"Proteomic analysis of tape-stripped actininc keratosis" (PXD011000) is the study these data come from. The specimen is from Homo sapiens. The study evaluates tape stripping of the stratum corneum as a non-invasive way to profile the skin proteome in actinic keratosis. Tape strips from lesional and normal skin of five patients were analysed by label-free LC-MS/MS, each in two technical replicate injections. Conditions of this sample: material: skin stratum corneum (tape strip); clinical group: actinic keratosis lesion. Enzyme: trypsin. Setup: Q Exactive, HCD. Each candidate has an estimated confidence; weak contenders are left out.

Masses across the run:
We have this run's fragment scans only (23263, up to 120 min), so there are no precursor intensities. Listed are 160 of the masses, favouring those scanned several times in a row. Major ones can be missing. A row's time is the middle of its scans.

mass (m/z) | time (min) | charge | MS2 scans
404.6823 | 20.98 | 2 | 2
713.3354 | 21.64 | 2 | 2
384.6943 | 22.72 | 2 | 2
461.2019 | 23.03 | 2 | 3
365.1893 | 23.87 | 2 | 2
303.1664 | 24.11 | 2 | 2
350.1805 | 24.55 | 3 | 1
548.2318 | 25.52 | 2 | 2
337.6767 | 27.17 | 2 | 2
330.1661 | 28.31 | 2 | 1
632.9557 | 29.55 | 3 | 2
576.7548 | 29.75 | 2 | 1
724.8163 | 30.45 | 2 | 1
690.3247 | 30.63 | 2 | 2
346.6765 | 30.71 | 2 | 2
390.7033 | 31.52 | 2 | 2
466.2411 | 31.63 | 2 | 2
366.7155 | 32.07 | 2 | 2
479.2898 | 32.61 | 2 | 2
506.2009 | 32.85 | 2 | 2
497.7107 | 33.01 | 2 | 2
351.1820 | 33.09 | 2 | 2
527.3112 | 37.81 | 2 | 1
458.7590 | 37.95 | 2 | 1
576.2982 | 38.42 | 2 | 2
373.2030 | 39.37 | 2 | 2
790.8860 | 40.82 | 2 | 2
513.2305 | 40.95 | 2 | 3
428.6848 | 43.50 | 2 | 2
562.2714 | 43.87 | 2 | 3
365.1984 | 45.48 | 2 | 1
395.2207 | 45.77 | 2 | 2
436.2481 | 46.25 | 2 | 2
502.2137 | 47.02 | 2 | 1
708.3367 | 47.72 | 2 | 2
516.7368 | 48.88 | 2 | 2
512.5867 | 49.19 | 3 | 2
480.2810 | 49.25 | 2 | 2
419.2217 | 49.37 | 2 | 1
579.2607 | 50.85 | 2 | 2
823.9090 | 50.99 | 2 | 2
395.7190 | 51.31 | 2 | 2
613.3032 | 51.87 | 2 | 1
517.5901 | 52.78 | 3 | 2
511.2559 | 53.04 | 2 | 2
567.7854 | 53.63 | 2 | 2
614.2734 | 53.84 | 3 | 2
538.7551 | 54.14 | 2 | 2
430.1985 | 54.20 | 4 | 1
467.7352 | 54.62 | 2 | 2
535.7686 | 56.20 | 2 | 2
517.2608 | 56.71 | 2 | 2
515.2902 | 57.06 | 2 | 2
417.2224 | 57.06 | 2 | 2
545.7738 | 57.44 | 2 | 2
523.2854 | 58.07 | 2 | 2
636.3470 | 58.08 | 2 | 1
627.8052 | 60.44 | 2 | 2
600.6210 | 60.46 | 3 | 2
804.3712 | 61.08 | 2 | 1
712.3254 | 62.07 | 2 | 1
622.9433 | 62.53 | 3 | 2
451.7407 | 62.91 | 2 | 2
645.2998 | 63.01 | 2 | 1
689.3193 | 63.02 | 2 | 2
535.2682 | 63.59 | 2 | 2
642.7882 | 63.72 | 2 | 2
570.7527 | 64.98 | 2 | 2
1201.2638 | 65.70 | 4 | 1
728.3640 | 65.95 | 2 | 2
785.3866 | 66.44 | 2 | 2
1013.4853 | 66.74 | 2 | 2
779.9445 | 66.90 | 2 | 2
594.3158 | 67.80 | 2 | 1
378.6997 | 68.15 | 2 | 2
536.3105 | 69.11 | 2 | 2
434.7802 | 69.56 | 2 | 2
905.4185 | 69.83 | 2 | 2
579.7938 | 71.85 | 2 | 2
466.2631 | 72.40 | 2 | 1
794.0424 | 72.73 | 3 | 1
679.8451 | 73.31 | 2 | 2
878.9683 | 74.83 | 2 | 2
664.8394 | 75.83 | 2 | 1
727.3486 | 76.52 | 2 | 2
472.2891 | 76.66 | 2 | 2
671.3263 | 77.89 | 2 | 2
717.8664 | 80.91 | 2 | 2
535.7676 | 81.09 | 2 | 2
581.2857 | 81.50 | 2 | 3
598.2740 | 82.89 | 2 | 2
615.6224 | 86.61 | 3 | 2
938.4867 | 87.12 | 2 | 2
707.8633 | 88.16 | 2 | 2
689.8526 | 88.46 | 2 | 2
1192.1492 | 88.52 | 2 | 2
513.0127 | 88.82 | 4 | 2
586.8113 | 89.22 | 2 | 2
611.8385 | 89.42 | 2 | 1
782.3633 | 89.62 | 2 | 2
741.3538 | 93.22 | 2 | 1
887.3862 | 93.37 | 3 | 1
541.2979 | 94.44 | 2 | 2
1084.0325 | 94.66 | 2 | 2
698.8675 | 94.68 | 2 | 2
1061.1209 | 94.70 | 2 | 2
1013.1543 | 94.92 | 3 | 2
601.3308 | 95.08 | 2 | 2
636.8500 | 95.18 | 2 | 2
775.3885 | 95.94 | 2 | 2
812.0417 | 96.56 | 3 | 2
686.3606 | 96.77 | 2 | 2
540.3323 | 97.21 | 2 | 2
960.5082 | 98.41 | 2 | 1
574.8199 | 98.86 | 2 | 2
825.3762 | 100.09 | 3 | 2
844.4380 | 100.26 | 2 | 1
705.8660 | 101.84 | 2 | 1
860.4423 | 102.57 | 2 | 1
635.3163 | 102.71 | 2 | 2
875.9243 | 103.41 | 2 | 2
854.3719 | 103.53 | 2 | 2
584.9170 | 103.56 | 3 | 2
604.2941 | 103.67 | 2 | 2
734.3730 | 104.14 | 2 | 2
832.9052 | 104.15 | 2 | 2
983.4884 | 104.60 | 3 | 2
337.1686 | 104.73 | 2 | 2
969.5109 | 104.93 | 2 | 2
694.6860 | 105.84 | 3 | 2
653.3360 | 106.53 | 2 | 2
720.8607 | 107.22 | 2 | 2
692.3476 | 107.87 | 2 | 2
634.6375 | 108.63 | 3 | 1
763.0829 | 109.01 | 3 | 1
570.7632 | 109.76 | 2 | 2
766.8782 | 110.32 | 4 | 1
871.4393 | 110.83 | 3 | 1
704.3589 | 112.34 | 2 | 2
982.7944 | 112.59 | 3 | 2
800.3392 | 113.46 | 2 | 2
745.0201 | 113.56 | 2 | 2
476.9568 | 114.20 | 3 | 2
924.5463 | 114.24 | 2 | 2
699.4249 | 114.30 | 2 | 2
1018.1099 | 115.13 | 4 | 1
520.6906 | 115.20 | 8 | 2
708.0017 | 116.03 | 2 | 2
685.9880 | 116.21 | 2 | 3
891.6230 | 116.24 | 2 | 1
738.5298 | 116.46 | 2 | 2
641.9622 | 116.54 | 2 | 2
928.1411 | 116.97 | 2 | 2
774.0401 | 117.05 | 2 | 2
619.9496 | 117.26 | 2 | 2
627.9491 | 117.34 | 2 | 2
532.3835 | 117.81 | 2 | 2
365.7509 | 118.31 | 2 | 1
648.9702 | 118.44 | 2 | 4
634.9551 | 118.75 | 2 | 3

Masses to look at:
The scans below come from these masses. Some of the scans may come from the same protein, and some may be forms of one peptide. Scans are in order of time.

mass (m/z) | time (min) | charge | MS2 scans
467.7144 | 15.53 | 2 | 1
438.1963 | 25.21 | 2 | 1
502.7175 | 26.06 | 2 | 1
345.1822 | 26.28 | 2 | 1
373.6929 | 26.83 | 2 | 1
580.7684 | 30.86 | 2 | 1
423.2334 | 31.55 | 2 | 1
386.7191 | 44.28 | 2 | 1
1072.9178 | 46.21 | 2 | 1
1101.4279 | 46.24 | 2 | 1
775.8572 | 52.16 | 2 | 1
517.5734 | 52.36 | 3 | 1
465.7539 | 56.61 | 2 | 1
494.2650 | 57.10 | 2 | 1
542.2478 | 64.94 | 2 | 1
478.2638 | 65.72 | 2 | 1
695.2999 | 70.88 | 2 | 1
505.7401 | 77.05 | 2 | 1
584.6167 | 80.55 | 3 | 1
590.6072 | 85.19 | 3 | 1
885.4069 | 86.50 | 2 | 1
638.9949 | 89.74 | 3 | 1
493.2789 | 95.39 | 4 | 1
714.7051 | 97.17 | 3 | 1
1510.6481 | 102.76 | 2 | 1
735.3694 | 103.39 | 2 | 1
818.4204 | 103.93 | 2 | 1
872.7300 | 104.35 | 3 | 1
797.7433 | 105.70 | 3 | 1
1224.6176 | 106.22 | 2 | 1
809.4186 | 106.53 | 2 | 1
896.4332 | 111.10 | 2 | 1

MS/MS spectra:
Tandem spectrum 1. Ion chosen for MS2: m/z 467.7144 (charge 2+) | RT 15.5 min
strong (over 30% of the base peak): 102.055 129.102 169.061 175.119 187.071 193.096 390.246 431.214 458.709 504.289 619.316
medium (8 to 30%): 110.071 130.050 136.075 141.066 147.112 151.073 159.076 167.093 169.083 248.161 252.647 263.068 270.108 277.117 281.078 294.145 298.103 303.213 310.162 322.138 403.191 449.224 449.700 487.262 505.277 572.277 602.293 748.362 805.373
Likeliest peptide: EGEDNSKR
Match probability: 0.99
Protein: Desmoglein-1 (DSG1, Q02413) (or a close relative)
Annotation: 175.12 y1+, 303.21 y2+, 390.25 y3+, 504.29 y4+, 252.65 y4++, 619.32 y5+, 310.16 y5++, 748.36 y6+, 805.37 y7+, 403.19 y7++, 187.07 b2+, 487.26 y4-NH3+, 602.29 y5-NH3+, 169.06 b2-H2O+, 298.10 b3-H2O+, 102.06 a1+, 159.08 a2+, 458.71 precursor-H2O++

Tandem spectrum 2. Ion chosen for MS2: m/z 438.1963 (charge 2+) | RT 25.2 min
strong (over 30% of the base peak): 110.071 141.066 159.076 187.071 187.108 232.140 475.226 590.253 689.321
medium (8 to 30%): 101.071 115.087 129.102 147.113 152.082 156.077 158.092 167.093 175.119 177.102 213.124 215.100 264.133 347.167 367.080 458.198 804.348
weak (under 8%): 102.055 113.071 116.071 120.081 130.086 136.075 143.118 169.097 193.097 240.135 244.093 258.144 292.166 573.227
Likeliest peptide: ADVDQDGR
Match probability: 0.99
Protein: Calmodulin-like protein 5 (CALML5, Q9NZT1)
Annotation: 175.12 y1+, 232.14 y2+, 347.17 y3+, 475.23 y4+, 590.25 y5+, 689.32 y6+, 804.35 y7+, 187.07 b2+, 158.09 y1-NH3+, 458.20 y4-NH3+, 573.23 y5-NH3+, 159.08 a2+, 258.14 a3+, 244.09 int DQ, 101.07 immonium Q

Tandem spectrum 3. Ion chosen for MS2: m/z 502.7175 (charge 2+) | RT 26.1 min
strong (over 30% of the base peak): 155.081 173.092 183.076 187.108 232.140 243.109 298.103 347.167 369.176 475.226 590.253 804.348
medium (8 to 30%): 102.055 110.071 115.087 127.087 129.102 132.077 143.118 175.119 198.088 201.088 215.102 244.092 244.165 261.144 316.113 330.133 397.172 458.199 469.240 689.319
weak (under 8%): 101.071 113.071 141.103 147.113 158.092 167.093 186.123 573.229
Relative to scan 2, this peptide measures about 129.04 Da heavier. The peaks in common include scan 2's y1+, y2+, y3+, y4+, y5+, y6+ and y7+. Moved by the same mass: scan 2's b2+ to 316.11 (b3+ here).
Likeliest peptide: EADVDQDGR
Match probability: 0.99
Protein: Calmodulin-like protein 5 (CALML5, Q9NZT1)
Annotation: 175.12 y1+, 232.14 y2+, 347.17 y3+, 475.23 y4+, 590.25 y5+, 689.32 y6+, 804.35 y7+, 201.09 b2+, 316.11 b3+, 158.09 y1-NH3+, 458.20 y4-NH3+, 573.23 y5-NH3+, 183.08 b2-H2O+, 298.10 b3-H2O+, 397.17 b4-H2O+, 102.06 a1+, 173.09 a2+, 187.11 int DV-CO, 215.10 int DV, 244.09 int DQ, 101.07 immonium Q

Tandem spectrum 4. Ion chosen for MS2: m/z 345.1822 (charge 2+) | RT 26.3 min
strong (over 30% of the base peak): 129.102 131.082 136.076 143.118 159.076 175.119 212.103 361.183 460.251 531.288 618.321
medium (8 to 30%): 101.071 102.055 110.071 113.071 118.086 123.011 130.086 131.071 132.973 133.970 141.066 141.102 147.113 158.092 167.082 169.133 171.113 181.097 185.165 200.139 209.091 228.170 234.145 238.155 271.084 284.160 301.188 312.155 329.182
Likeliest peptide: ASAVGER
Match probability: 0.99
Protein: Beta-hexosaminidase subunit beta (HEXB, P07686)
Annotation: 175.12 y1+, 361.18 y3+, 460.25 y4+, 531.29 y5+, 618.32 y6+, 159.08 b2+, 329.18 b4+, 158.09 y1-NH3+, 141.07 b2-H2O+, 212.10 b3-H2O+, 131.08 a2+, 301.19 a4+, 143.12 int AV-CO, 171.11 int AV, 102.06 immonium E

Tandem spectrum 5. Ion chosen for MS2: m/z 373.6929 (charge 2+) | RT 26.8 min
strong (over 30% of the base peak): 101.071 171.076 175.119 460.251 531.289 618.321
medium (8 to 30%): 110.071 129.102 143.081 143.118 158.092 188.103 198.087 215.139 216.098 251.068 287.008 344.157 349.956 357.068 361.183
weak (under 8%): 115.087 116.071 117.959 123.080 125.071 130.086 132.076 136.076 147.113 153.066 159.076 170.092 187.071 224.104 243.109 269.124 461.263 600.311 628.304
Against scan 4, this peptide measures about 57.02 Da heavier. The peaks in common include scan 4's y1+, y3+, y4+, y5+ and y6+. Shifted by that mass: that scan's b2+ to 216.10.
Likeliest peptide: (cam)-ASAVGER
Match probability: 0.90
Protein: Beta-hexosaminidase subunit beta (HEXB, P07686)
Annotation: 175.12 y1+, 361.18 y3+, 460.25 y4+, 531.29 y5+, 618.32 y6+, 216.10 b2+, 158.09 y1-NH3+, 344.16 y3-NH3+, 600.31 y6-H2O+, 198.09 b2-H2O+, 269.12 b3-H2O+, 101.07 a1+, 188.10 a2+, 159.08 int SA, 187.07 int GE

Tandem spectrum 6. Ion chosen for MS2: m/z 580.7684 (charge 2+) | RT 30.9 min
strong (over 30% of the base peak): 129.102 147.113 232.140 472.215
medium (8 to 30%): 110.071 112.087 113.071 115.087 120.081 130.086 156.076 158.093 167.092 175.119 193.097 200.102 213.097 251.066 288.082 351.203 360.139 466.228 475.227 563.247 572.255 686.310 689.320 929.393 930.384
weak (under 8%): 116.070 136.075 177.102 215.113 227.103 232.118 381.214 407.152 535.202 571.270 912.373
Compared with scan 3, this peptide measures about 156.10 Da heavier. Recurring here: that scan's y1+, y2+, y4+ and y6+. Moved by the same mass: scan 3's b3+ to 472.22 (b4+ here).
Likeliest peptide: READVDQDGR
Match probability: 0.80
Next best: other [0.20]
Protein: Calmodulin-like protein 5 (CALML5, Q9NZT1), if the peptide is right
Annotation: 175.12 y1+, 232.14 y2+, 475.23 y4+, 689.32 y6+, 472.22 b4+, 686.31 b6+, 929.39 b8+, 158.09 y1-NH3+, 215.11 y2-NH3+, 912.37 b8-NH3+, 572.26 precursor-NH3++, 112.09 immonium R-NH3

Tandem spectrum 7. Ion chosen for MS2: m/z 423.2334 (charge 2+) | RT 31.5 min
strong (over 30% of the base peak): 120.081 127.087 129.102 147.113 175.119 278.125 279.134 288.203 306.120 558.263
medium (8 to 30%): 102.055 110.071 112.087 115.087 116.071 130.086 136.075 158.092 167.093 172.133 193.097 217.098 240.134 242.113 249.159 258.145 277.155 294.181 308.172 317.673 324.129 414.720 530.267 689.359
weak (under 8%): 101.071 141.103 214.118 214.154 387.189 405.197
Likeliest peptide: RNTGEIR
Match probability: 0.90
Protein: Desmoglein-1 (DSG1, Q02413)
Annotation: 175.12 y1+, 288.20 y2+, 689.36 y6+, 558.26 b5+, 158.09 y1-NH3+, 530.27 a5+, 414.72 precursor-NH3++, 102.06 immonium E, 112.09 immonium R-NH3

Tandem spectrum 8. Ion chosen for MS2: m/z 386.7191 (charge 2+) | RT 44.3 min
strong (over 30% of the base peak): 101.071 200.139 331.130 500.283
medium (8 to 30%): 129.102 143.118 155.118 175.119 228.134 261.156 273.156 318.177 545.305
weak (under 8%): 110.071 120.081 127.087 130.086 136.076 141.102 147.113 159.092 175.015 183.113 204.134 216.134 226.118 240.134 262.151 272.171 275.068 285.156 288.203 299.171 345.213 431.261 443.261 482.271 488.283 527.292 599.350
Likeliest peptide: unknown

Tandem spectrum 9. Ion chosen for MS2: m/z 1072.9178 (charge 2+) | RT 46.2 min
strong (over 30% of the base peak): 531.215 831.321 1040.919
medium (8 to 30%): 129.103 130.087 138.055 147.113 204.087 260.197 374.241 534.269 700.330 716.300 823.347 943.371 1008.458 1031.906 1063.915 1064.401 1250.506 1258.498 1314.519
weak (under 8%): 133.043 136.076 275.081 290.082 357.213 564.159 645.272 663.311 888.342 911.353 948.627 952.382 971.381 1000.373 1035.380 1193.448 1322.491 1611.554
Likeliest peptide: GSDRDGGADGM(ox)SAEC(cam)EC(cam)NIK
Match probability: 0.99
Protein: Desmoglein-1 (DSG1, Q02413)
Annotation: 147.11 y1+, 260.20 y2+, 374.24 y3+, 534.27 y4+, 663.31 y5+, 823.35 y6+, 952.38 y7+, 1314.52 y11+, 943.37 y17++, 531.22 b5+, 716.30 b8+, 831.32 b9+, 888.34 b10+, 1035.38 b11+, 1193.45 b13+, 1322.49 b14+, 1611.55 b16+, 129.10 y1-H2O+, 130.09 y1-NH3+, 357.21 y3-NH3+, 1250.51 y11-CH4SO+, 971.38 b11-CH4SO+, 1258.50 b14-CH4SO+, 1040.92 precursor-CH4SO++, 1063.92 precursor-H2O++, 1064.40 precursor-NH3++, 275.08 int C(cam)N, 290.08 int EC(cam), 133.04 immonium C(cam)

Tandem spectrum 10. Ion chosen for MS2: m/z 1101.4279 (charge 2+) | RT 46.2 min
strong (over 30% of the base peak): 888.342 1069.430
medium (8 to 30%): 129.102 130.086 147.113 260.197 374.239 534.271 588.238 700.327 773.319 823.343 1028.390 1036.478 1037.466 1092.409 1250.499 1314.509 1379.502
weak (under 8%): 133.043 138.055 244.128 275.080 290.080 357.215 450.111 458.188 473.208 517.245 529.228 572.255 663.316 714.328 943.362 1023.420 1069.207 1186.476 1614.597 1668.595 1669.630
Relative to scan 9, this peptide measures about 57.02 Da heavier. Shared peaks include that scan's y1+, y2+, y3+, y4+, y5+, y6+, y11+ and y17++. Moved by the same mass: that scan's b5+ to 588.24, b8+ to 773.32, b9+ to 888.34, b11+ to 1092.41, b14+ to 1379.50.
Likeliest peptide: (cam)-GSDRDGGADGM(ox)SAEC(cam)EC(cam)NIK
Match probability: 0.75
Next best: other [0.25]
Protein: Desmoglein-1 (DSG1, Q02413), if the peptide is right
Annotation: 147.11 y1+, 260.20 y2+, 374.24 y3+, 534.27 y4+, 663.32 y5+, 823.34 y6+, 1023.42 y8+, 1314.51 y11+, 1614.60 y15+, 943.36 y17++, 473.21 b4+, 588.24 b5+, 773.32 b8+, 888.34 b9+, 1092.41 b11+, 1379.50 b14+, 1668.60 b16+, 1028.39 b19++, 129.10 y1-H2O+, 130.09 y1-NH3+, 357.22 y3-NH3+, 517.25 y4-NH3+, 1186.48 b13-CH4SO+, 1069.43 precursor-CH4SO++, 275.08 int C(cam)N, 290.08 int EC(cam), 450.11 int C(cam)EC(cam), 133.04 immonium C(cam)

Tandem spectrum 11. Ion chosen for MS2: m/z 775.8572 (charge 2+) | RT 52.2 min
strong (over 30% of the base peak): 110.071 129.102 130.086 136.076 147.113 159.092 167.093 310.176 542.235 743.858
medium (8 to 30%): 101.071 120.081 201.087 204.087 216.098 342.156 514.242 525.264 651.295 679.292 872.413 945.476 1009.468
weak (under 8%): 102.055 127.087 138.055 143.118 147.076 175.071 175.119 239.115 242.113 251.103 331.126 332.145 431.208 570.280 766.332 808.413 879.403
Likeliest peptide: AEFH(cam)HSIM(ox)SQYK
Match probability: 0.65
Next best: (cam)-AEFHHSIM(ox)SQYK [0.05]; other [0.30]
The doubt is over which residue is modified.
Protein: Desmoglein-1 (DSG1, Q02413), if the peptide is right
Annotation for the leading candidate: 147.11 y1+, 310.18 y2+, 525.26 y4+, 872.41 y7+, 1009.47 y8+, 201.09 b2+, 542.24 b4+, 679.29 b5+, 766.33 b6+, 879.40 b7+, 129.10 y1-H2O+, 130.09 y1-NH3+, 808.41 y7-CH4SO+, 945.48 y8-CH4SO+, 431.21 b7-H2O++, 514.24 a4+, 651.30 a5+, 743.86 precursor-CH4SO++, 216.10 int SQ, 332.15 int H(cam)H, 342.16 int FH(cam), 101.07 immonium Q, 102.06 immonium E, 110.07 immonium H, 120.08 immonium F, 136.08 immonium Y

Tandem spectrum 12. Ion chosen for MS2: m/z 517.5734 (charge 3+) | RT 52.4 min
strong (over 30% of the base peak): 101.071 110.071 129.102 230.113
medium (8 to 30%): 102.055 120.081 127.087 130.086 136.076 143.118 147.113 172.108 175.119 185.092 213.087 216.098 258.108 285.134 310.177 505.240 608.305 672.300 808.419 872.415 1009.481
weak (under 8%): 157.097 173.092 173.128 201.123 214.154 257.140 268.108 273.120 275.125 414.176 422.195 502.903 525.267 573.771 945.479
Likeliest peptide: (cam)-AEFHHSIM(ox)SQYK
Match probability: 0.60
Next best: AE(cam)FHHSIM(ox)SQYK [0.10]; other [0.30]
The doubt is over which residue is modified.
Protein: Desmoglein-1 (DSG1, Q02413), if the peptide is right
Annotation for the leading candidate: 147.11 y1+, 310.18 y2+, 525.27 y4+, 672.30 y5+, 872.42 y7+, 1009.48 y8+, 505.24 y8++, 573.77 y9++, 258.11 b2+, 129.10 y1-H2O+, 130.09 y1-NH3+, 608.31 y5-CH4SO+, 808.42 y7-CH4SO+, 945.48 y8-CH4SO+, 101.07 a1+, 230.11 a2+, 173.13 int SI-CO, 201.12 int SI, 216.10 int SQ, 257.14 int FH-CO, 275.13 int HH, 285.13 int FH, 414.18 int EFH, 422.20 int FHH, 102.06 immonium E, 110.07 immonium H, 120.08 immonium F, 136.08 immonium Y

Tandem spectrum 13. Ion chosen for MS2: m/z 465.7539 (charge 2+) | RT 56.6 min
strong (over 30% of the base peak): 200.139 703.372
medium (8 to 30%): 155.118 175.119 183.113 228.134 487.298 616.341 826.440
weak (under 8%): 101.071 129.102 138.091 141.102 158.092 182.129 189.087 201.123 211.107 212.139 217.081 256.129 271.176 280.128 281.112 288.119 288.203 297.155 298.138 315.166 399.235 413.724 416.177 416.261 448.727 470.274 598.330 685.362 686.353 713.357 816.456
Likeliest peptide: NLSEAQLR
Match probability: 0.99
Protein: Calmodulin-like protein 5 (CALML5, Q9NZT1)
Annotation: 175.12 y1+, 288.20 y2+, 416.26 y3+, 487.30 y4+, 616.34 y5+, 703.37 y6+, 816.46 y7+, 228.13 b2+, 315.17 b3+, 158.09 y1-NH3+, 271.18 y2-NH3+, 399.24 y3-NH3+, 470.27 y4-NH3+, 598.33 y5-H2O+, 685.36 y6-H2O+, 686.35 y6-NH3+, 211.11 b2-NH3+, 297.16 b3-H2O+, 298.14 b3-NH3+, 200.14 a2+, 183.11 int LS-H2O, 189.09 int SE-CO, 201.12 int LS, 217.08 int SE, 288.12 int SEA, 416.18 int SEAQ, 101.07 immonium Q

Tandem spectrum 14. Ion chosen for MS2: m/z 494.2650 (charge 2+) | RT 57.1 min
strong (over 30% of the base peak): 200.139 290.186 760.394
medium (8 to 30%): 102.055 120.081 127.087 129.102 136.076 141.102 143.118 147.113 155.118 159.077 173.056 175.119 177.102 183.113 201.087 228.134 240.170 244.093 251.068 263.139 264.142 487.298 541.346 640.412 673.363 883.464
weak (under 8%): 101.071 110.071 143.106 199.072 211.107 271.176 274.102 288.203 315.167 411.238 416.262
Compared with scan 13, the neutral mass is about 57.02 Da heavier. Shared peaks include scan 13's b2+, b3+, y1+, y2+, y3+ and y4+. Moved by the same mass: that scan's y5+ to 673.36, y6+ to 760.39.
Likeliest peptide: NLSE(cam)AQLR
Match probability: 0.90
Protein: Calmodulin-like protein 5 (CALML5, Q9NZT1)
Annotation: 175.12 y1+, 288.20 y2+, 416.26 y3+, 487.30 y4+, 673.36 y5+, 760.39 y6+, 228.13 b2+, 315.17 b3+, 271.18 y2-NH3+, 211.11 b2-NH3+, 200.14 a2+, 274.10 int SE(cam), 101.07 immonium Q

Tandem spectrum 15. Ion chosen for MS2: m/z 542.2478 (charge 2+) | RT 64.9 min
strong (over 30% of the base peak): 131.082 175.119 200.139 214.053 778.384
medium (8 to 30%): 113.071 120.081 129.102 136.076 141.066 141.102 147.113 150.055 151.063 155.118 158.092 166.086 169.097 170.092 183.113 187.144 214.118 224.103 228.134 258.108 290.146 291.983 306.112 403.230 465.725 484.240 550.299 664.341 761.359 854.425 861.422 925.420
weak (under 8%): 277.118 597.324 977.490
Likeliest peptide: (cam)-TM(ox)NNFLDR
Match probability: 0.85
Next best: other [0.15]
Protein: Desmoglein-1 (DSG1, Q02413)
Annotation: 175.12 y1+, 290.15 y2+, 403.23 y3+, 550.30 y4+, 664.34 y5+, 778.38 y6+, 925.42 y7+, 306.11 b2+, 158.09 y1-NH3+, 761.36 y6-NH3+, 861.42 y7-CH4SO+, 131.08 a1+, 120.08 immonium F

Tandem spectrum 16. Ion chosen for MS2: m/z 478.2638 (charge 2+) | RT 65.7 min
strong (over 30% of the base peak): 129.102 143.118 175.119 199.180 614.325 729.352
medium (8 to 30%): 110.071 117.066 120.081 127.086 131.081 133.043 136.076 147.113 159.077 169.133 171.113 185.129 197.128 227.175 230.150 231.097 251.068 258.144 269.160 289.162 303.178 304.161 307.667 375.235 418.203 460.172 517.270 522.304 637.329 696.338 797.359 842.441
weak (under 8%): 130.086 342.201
Likeliest peptide: IIDPNDLR
Match probability: 0.99
Protein: BCLAF1 and THRAP3 family member 3 (BCLAF3, A2AJT9)
Annotation: 175.12 y1+, 517.27 y4+, 614.33 y5+, 307.67 y5++, 729.35 y6+, 842.44 y7+, 227.18 b2+, 342.20 b3+, 199.18 a2+

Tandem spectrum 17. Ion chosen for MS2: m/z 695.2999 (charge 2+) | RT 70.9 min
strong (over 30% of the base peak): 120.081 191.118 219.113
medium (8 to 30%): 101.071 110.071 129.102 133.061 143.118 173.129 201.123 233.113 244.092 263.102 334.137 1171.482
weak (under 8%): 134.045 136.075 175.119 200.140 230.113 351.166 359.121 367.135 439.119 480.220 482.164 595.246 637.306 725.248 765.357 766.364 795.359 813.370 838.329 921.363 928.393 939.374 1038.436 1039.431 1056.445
Likeliest peptide: AFDQDGDGHITVD
Match probability: 0.99
Protein: Calmodulin-like protein 5 (CALML5, Q9NZT1)
Annotation: 134.05 y1+, 233.11 y2+, 813.37 y8+, 928.39 y9+, 1171.48 y11+, 219.11 b2+, 334.14 b3+, 1056.45 b10+, 795.36 y8-H2O+, 1038.44 b10-H2O+, 1039.43 b10-NH3+, 191.12 a2+, 173.13 int TV-CO, 201.12 int TV, 244.09 int DQ, 263.10 int FD, 359.12 int DQD, 367.14 int GDGH, 101.07 immonium Q, 110.07 immonium H, 120.08 immonium F

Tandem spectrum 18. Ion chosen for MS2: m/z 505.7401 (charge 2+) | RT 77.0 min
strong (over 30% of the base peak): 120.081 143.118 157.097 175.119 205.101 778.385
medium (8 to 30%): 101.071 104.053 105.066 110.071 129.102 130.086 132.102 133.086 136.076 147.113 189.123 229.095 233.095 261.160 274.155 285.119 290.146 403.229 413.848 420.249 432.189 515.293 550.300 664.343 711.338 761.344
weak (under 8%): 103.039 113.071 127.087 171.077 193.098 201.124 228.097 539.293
Compared with scan 15, the neutral mass is about 73.02 Da lighter. Shared peaks include that scan's y1+, y2+, y3+, y4+, y5+ and y6+. Shifted by that mass: that scan's b2+ to 233.10.
Likeliest peptide: TMNNFLDR
Match probability: 0.99
Protein: Desmoglein-1 (DSG1, Q02413)
Annotation: 175.12 y1+, 290.15 y2+, 403.23 y3+, 550.30 y4+, 664.34 y5+, 778.39 y6+, 233.10 b2+, 205.10 a2+, 104.05 immonium M, 120.08 immonium F

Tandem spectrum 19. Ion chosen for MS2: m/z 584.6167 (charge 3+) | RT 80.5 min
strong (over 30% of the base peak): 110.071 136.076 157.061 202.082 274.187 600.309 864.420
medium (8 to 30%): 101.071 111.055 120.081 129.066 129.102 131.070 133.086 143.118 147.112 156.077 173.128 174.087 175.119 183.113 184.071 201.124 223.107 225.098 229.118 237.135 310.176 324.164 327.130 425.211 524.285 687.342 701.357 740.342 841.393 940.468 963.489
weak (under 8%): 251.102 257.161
Likeliest peptide: (cam)-GSYSLSHVYTPNDVR
Match probability: 0.70
Next best: other [0.30]
Protein: Beta-hexosaminidase subunit beta (HEXB, P07686), if the peptide is right
Annotation: 175.12 y1+, 274.19 y2+, 600.31 y5+, 701.36 y6+, 864.42 y7+, 963.49 y8+, 202.08 b2+, 257.16 y2-NH3+, 184.07 b2-H2O+, 174.09 a2+, 173.13 int SL-CO, 183.11 int SL-H2O, 201.12 int SL, 223.11 int SY-CO, 225.10 int SH, 237.14 int HV, 251.10 int SY, 324.16 int SHV, 327.13 int PND, 425.21 int SLSH, 110.07 immonium H, 136.08 immonium Y

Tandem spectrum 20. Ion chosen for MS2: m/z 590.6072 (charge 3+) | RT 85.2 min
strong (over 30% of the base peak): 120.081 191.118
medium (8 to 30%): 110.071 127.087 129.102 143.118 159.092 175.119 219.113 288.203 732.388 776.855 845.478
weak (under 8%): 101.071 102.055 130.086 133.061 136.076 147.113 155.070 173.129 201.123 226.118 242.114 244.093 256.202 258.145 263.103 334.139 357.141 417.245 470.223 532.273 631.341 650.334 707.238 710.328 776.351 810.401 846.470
Likeliest peptide: AFDQD(-h2o)GDGHITVDELR
Match probability: 0.40
Next best: AFDQDGD(-h2o)GHITVDELR [0.40]; other [0.20]
The doubt is over which residue is modified.
Protein: Calmodulin-like protein 5 (CALML5, Q9NZT1)
Annotation for the leading candidate: 175.12 y1+, 288.20 y2+, 417.25 y3+, 532.27 y4+, 631.34 y5+, 732.39 y6+, 845.48 y7+, 776.35 y14++, 219.11 b2+, 334.14 b3+, 710.33 y13-NH3++, 191.12 a2+, 173.13 int TV-CO, 201.12 int TV, 244.09 int DQ, 263.10 int FD, 101.07 immonium Q, 102.06 immonium E, 110.07 immonium H, 120.08 immonium F, 776.86 y14++ iso1

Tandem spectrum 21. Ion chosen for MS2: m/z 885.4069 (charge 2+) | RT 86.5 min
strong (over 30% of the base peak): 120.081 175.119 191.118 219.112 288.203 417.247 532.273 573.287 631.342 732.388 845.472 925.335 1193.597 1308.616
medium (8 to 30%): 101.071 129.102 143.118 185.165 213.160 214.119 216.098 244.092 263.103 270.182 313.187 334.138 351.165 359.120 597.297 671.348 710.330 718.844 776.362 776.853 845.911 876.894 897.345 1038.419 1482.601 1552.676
Compared with scan 17, the neutral mass is about 380.21 Da heavier. Recurring here: scan 17's b2+ and b3+. Shifted by that mass: scan 17's y8+ to 1193.60 (y11+ here), y9+ to 1308.62 (y12+ here).
Likeliest peptide: AFDQDGD(-h2o)GHITVDELR
Match probability: 0.85
Next best: other [0.15]
Protein: Calmodulin-like protein 5 (CALML5, Q9NZT1)
Annotation: 175.12 y1+, 288.20 y2+, 417.25 y3+, 532.27 y4+, 631.34 y5+, 732.39 y6+, 845.47 y7+, 1193.60 y11+, 597.30 y11++, 1308.62 y12+, 718.84 y13++, 776.36 y14++, 219.11 b2+, 334.14 b3+, 925.34 b9+, 1038.42 b10+, 1482.60 b14+, 710.33 y13-NH3++, 191.12 a2+, 897.35 a9+, 876.89 precursor-NH3++, 216.10 int DQ-CO, 244.09 int DQ, 263.10 int FD, 359.12 int DQD, 101.07 immonium Q, 120.08 immonium F

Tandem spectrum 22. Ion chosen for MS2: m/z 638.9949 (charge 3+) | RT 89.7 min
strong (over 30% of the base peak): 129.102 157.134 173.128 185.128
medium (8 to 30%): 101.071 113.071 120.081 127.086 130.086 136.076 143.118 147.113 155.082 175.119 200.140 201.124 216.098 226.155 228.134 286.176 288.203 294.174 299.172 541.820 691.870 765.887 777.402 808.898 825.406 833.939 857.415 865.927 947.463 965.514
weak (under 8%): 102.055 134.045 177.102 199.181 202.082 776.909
Likeliest peptide: ALNSM(ox)GQDLE(cam)RPLELR
Match probability: 0.20
Next best: ALNSM(ox)GQDLERPLE(cam)LR [0.20]; other [0.60]
The doubt is over which residue is modified.
Protein: Desmoglein-1 (DSG1, Q02413), if the peptide is right
Annotation for the leading candidate: 175.12 y1+, 288.20 y2+, 541.82 y8++, 691.87 y11++, 808.90 y13++, 865.93 y14++, 185.13 b2+, 299.17 b3+, 776.91 y13-CH4SO++, 857.42 y14-NH3++, 157.13 a2+, 101.07 immonium Q, 102.06 immonium E

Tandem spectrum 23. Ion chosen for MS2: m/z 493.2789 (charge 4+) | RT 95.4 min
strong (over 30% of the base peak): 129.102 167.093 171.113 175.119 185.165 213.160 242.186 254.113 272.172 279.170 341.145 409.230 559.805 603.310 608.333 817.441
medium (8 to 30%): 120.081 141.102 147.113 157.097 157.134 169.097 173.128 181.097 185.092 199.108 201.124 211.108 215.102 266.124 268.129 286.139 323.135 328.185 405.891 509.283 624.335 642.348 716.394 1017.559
Likeliest peptide: VIAPSSSLPTSLTIH(cam)HPR
Match probability: 0.30
Next best: VIAPSSSLPTSLTIHH(cam)PR [0.05]; other [0.65]
The doubt is over which residue is modified.
Protein: Desmoglein-1 (DSG1, Q02413), if the peptide is right
Annotation for the leading candidate: 175.12 y1+, 272.17 y2+, 409.23 y3+, 603.31 y4+, 716.39 y5+, 817.44 y6+, 1017.56 y8+, 509.28 y8++, 559.81 y9++, 608.33 y10++, 405.89 y10+++, 213.16 b2+, 642.35 b7+, 185.17 a2+, 141.10 int AP-CO, 157.10 int PS-CO, 169.10 int AP, 171.11 int PT-CO, 173.13 int SL-CO, 181.10 int PT-H2O, 185.09 int PS, 199.11 int PT, 201.12 int SL, 268.13 int PTS-H2O, 286.14 int PTS

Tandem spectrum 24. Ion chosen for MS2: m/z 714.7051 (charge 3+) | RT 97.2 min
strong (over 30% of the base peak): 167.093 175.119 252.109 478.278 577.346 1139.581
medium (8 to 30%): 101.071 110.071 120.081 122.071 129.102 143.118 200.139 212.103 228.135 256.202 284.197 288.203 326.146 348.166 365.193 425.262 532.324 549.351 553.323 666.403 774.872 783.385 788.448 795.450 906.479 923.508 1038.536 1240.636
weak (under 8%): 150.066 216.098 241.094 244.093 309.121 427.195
Likeliest peptide: (cam)-HGLLVPNNTTDQELQHIR
Match probability: 0.65
Next best: H(cam)GLLVPNNTTDQELQHIR [0.05]; other [0.30]
The doubt is over which residue is modified.
Protein: Eukaryotic translation initiation factor 6 (EIF6, P56537), if the peptide is right
Annotation for the leading candidate: 175.12 y1+, 288.20 y2+, 425.26 y3+, 553.32 y4+, 666.40 y5+, 795.45 y6+, 923.51 y7+, 1038.54 y8+, 1139.58 y9+, 1240.64 y10+, 783.39 y13++, 252.11 b2+, 365.19 b3+, 478.28 b4+, 577.35 b5+, 788.45 b7+, 906.48 y7-NH3+, 774.87 y13-NH3++, 167.09 a1+, 549.35 a5+, 212.10 int PN, 216.10 int NT, 244.09 int DQ, 284.20 int GLL, 326.15 int PNN, 427.20 int PNNT, 101.07 immonium Q, 110.07 immonium H

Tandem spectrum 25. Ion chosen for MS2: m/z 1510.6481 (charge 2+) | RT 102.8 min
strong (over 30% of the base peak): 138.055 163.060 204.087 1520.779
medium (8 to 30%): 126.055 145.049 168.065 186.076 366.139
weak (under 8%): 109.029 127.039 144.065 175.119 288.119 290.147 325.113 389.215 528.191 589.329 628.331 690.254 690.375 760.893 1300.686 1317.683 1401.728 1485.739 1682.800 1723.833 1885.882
Likeliest peptide: TGEIN(HexNAc2Hex8)ITSIVDR
Match probability: 0.90
Protein: Desmoglein-1 (DSG1, Q02413)
Annotation: 175.12 y1+, 290.15 y2+, 389.22 y3+, 589.33 y5+, 690.38 y6+, 288.12 b3+, 628.33 b6+, 138.06 oxonium HexNAc fragment, 144.07 oxonium HexNAc fragment, 168.07 oxonium HexNAc-2H2O, 186.08 oxonium HexNAc-H2O, 204.09 oxonium HexNAc, 366.14 oxonium HexHexNAc, 528.19 oxonium Hex2HexNAc, 760.89 Y1++, 1317.68 Y0+, 1520.78 Y1+, 1723.83 Y2+

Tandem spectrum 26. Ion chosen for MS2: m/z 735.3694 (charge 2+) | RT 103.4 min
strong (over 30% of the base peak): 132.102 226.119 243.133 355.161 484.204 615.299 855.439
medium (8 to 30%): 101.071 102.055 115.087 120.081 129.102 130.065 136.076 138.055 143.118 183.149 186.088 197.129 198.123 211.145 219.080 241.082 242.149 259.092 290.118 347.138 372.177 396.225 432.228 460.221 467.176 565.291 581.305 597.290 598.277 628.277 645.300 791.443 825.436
Likeliest peptide: AM(ox)AGLGQPLPQEEL
Match probability: 0.99
Protein: Calmodulin-like protein 5 (CALML5, Q9NZT1)
Annotation: 132.10 y1+, 615.30 y5+, 825.44 y7+, 219.08 b2+, 290.12 b3+, 347.14 b4+, 460.22 b5+, 645.30 b7+, 855.44 b9+, 243.13 y2-H2O+, 372.18 y3-H2O+, 597.29 y5-H2O+, 598.28 y5-NH3+, 226.12 b3-CH4SO+, 396.23 b5-CH4SO+, 581.31 b7-CH4SO+, 628.28 b7-NH3+, 791.44 b9-CH4SO+, 432.23 a5+, 183.15 int PL-CO, 186.09 int GQ, 211.15 int PL, 241.08 int EE-H2O, 242.15 int AGL, 259.09 int EE, 355.16 int PQE, 484.20 int PQEE, 101.07 immonium Q, 102.06 immonium E

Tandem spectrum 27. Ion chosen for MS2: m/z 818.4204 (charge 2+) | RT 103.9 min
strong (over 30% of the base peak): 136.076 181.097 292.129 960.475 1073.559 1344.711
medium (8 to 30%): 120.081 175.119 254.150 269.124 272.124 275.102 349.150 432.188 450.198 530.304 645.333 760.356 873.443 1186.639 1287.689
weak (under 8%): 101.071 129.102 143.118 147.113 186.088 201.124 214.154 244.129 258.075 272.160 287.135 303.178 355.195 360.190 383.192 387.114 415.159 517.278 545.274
Likeliest peptide: YQGTILSIDDNLQR
Match probability: 0.99
Protein: Desmoglein-1 (DSG1, Q02413)
Annotation: 175.12 y1+, 303.18 y2+, 530.30 y4+, 645.33 y5+, 760.36 y6+, 873.44 y7+, 960.48 y8+, 1073.56 y9+, 1186.64 y10+, 1287.69 y11+, 1344.71 y12+, 292.13 b2+, 349.15 b3+, 450.20 b4+, 275.10 b2-NH3+, 432.19 b4-H2O+, 545.27 b5-H2O+, 186.09 int QG, 201.12 int LS, 254.15 int GTI-H2O, 269.12 int QGT-H2O, 272.16 int GTI, 287.14 int QGT, 101.07 immonium Q, 136.08 immonium Y

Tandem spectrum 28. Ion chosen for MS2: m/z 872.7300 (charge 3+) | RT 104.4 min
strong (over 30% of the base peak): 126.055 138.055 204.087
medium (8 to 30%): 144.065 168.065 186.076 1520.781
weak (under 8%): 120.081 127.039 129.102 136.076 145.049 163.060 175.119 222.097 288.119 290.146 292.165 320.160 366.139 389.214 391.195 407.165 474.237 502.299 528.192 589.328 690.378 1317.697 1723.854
Likeliest peptide: TGEIN(HexNAc4Hex3)ITSIVDR
Match probability: 0.90
Protein: Desmoglein-1 (DSG1, Q02413)
Annotation: 175.12 y1+, 290.15 y2+, 389.21 y3+, 502.30 y4+, 589.33 y5+, 690.38 y6+, 288.12 b3+, 138.06 oxonium HexNAc fragment, 144.07 oxonium HexNAc fragment, 168.07 oxonium HexNAc-2H2O, 186.08 oxonium HexNAc-H2O, 204.09 oxonium HexNAc, 366.14 oxonium HexHexNAc, 528.19 oxonium Hex2HexNAc, 1317.70 Y0+, 1520.78 Y1+, 1723.85 Y2+

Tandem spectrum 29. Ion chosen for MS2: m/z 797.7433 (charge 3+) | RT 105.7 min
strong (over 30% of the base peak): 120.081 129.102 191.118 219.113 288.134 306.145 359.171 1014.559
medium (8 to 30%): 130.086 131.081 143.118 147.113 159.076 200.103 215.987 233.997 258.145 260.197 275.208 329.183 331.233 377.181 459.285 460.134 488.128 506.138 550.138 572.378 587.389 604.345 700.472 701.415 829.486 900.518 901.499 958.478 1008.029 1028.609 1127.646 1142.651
Likeliest peptide: KAFSAVDTDGNGTINAQELGAALK
Match probability: 0.90
Protein: Calmodulin-like protein 5 (CALML5, Q9NZT1)
Annotation: 147.11 y1+, 260.20 y2+, 331.23 y3+, 459.29 y5+, 572.38 y6+, 701.42 y7+, 829.49 y8+, 900.52 y9+, 1014.56 y10+, 1127.65 y11+, 604.35 b6+, 129.10 y1-H2O+, 130.09 y1-NH3+, 200.10 int GAA, 258.15 int SAV, 288.13 int AFS-H2O, 306.15 int AFS, 329.18 int TIN, 377.18 int AFSA, 120.08 immonium F

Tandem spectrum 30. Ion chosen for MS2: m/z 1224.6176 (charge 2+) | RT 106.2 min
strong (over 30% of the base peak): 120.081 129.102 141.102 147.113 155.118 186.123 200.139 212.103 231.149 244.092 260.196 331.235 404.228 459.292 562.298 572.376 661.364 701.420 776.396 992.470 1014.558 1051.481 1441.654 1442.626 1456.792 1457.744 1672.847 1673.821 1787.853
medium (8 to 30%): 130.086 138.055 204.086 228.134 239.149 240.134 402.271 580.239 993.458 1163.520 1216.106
Relative to scan 29, this peptide measures about 57.01 Da heavier. The peaks in common include scan 29's y1+, y2+, y3+, y5+, y6+, y7+ and y10+. Shifted by that mass: that scan's b6+ to 661.36.
Likeliest peptide: (cam)-KAFSAVDTDGNGTINAQELGAALK
Match probability: 0.70
Next best: other [0.30]
Protein: Calmodulin-like protein 5 (CALML5, Q9NZT1), if the peptide is right
Annotation: 147.11 y1+, 260.20 y2+, 331.24 y3+, 402.27 y4+, 459.29 y5+, 572.38 y6+, 701.42 y7+, 1014.56 y10+, 1672.85 y17+, 1787.85 y18+, 186.12 b1+, 404.23 b3+, 562.30 b5+, 661.36 b6+, 776.40 b7+, 992.47 b9+, 1163.52 b11+, 129.10 y1-H2O+, 130.09 y1-NH3+, 239.15 b2-H2O+, 240.13 b2-NH3+, 1216.11 precursor-NH3++, 200.14 int IN-CO, 228.13 int IN, 120.08 immonium F

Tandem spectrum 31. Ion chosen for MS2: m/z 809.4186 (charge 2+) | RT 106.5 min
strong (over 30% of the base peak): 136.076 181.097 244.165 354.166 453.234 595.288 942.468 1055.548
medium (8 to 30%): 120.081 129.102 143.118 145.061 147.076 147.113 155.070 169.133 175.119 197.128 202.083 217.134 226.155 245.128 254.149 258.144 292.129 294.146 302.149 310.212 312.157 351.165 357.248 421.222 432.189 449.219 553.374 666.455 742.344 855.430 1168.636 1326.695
Likeliest peptide: YQGTILSID(-h2o)DNLQR
Match probability: 0.45
Next best: YQGTILSIDD(-h2o)NLQR [0.45]; other [0.10]
The doubt is over which residue is modified.
Protein: Desmoglein-1 (DSG1, Q02413)
Annotation for the leading candidate: 175.12 y1+, 742.34 y6+, 855.43 y7+, 942.47 y8+, 1055.55 y9+, 1168.64 y10+, 1326.70 y12+, 292.13 b2+, 432.19 b4-H2O+, 136.08 immonium Y

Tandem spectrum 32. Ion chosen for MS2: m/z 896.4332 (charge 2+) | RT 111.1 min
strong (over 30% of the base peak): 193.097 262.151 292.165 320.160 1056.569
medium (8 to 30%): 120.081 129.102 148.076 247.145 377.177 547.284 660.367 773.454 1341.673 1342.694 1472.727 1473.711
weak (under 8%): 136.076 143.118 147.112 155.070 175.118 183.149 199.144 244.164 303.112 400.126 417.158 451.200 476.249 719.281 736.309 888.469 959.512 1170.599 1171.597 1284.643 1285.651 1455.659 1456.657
Likeliest peptide: (cam)-YVMGNNPADLLAVDSR
Match probability: 0.35
Next best: other [0.65]
Protein: Desmoglein-1 (DSG1, Q02413), if the peptide is right
Annotation: 175.12 y1+, 262.15 y2+, 377.18 y3+, 476.25 y4+, 547.28 y5+, 660.37 y6+, 773.45 y7+, 888.47 y8+, 959.51 y9+, 1056.57 y10+, 1170.60 y11+, 1284.64 y12+, 1341.67 y13+, 1472.73 y14+, 320.16 b2+, 451.20 b3+, 736.31 b6+, 719.28 b6-NH3+, 193.10 a1+, 292.17 a2+, 303.11 int MGN, 136.08 immonium Y, 1171.60 y11+ iso1, 1285.65 y12+ iso1

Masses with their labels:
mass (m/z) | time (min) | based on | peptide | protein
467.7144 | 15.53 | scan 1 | EGEDNSKR | DSG1 (or a close relative)
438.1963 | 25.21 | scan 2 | ADVDQDGR | CALML5
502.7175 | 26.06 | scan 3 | EADVDQDGR | CALML5
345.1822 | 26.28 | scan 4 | ASAVGER | HEXB
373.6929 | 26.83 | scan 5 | (cam)-ASAVGER | HEXB
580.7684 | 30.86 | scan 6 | READVDQDGR (uncertain) | CALML5, if the peptide is right
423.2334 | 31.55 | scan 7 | RNTGEIR | DSG1
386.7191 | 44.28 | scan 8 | not assigned | -
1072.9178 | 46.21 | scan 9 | GSDRDGGADGM(ox)SAEC(cam)EC(cam)NIK | DSG1
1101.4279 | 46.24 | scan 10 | (cam)-GSDRDGGADGM(ox)SAEC(cam)EC(cam)NIK (uncertain) | DSG1, if the peptide is right
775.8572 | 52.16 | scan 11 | AEFH(cam)HSIM(ox)SQYK (uncertain) | DSG1, if the peptide is right
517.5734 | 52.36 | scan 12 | (cam)-AEFHHSIM(ox)SQYK (uncertain) | DSG1, if the peptide is right
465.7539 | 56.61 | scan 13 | NLSEAQLR | CALML5
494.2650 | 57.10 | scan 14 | NLSE(cam)AQLR | CALML5
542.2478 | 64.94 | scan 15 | (cam)-TM(ox)NNFLDR | DSG1
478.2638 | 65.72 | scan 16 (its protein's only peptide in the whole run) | IIDPNDLR | BCLAF3 (rests on one peptide)
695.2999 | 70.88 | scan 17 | AFDQDGDGHITVD | CALML5
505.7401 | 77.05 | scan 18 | TMNNFLDR | DSG1
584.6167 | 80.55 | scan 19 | (cam)-GSYSLSHVYTPNDVR (uncertain) | HEXB, if the peptide is right
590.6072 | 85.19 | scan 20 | AFDQD(-h2o)GDGHITVDELR (site uncertain) | CALML5
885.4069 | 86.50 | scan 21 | AFDQDGD(-h2o)GHITVDELR | CALML5
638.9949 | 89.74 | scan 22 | ALNSM(ox)GQDLE(cam)RPLELR (only a guess) | DSG1, if the peptide is right
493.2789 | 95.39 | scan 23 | VIAPSSSLPTSLTIH(cam)HPR (only a guess) | DSG1, if the peptide is right
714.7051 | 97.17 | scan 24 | (cam)-HGLLVPNNTTDQELQHIR (uncertain) | EIF6, if the peptide is right
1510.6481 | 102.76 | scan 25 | TGEIN(HexNAc2Hex8)ITSIVDR | DSG1
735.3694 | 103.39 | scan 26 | AM(ox)AGLGQPLPQEEL | CALML5
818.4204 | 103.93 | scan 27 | YQGTILSIDDNLQR | DSG1
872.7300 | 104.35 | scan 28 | TGEIN(HexNAc4Hex3)ITSIVDR | DSG1
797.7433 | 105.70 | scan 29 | KAFSAVDTDGNGTINAQELGAALK | CALML5
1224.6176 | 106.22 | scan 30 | (cam)-KAFSAVDTDGNGTINAQELGAALK (uncertain) | CALML5, if the peptide is right
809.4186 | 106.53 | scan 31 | YQGTILSID(-h2o)DNLQR (site uncertain) | DSG1
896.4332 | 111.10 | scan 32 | (cam)-YVMGNNPADLLAVDSR (only a guess) | DSG1, if the peptide is right

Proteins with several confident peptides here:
- Scans 1, 7, 9, 15, 18, 25, 27, 28 and 31: 6 peptides of Desmoglein-1 (DSG1, Q02413). These scans cover residues 60-67, 106-117, 213-227, 239-258 and 460-473 of its 1049 residues. 1 of the peptides could also come from a close relative. Scans 10, 11, 12, 22, 23 and 32 may belong here too.
- Scans 2, 3, 13, 14, 17, 20, 21, 26 and 29: 7 peptides of Calmodulin-like protein 5 (CALML5, Q9NZT1). These scans cover residues 15-38, 43-50, 89-104, 106-119 and 125-133 of its 146 residues. Scans 6 and 30 may belong here too.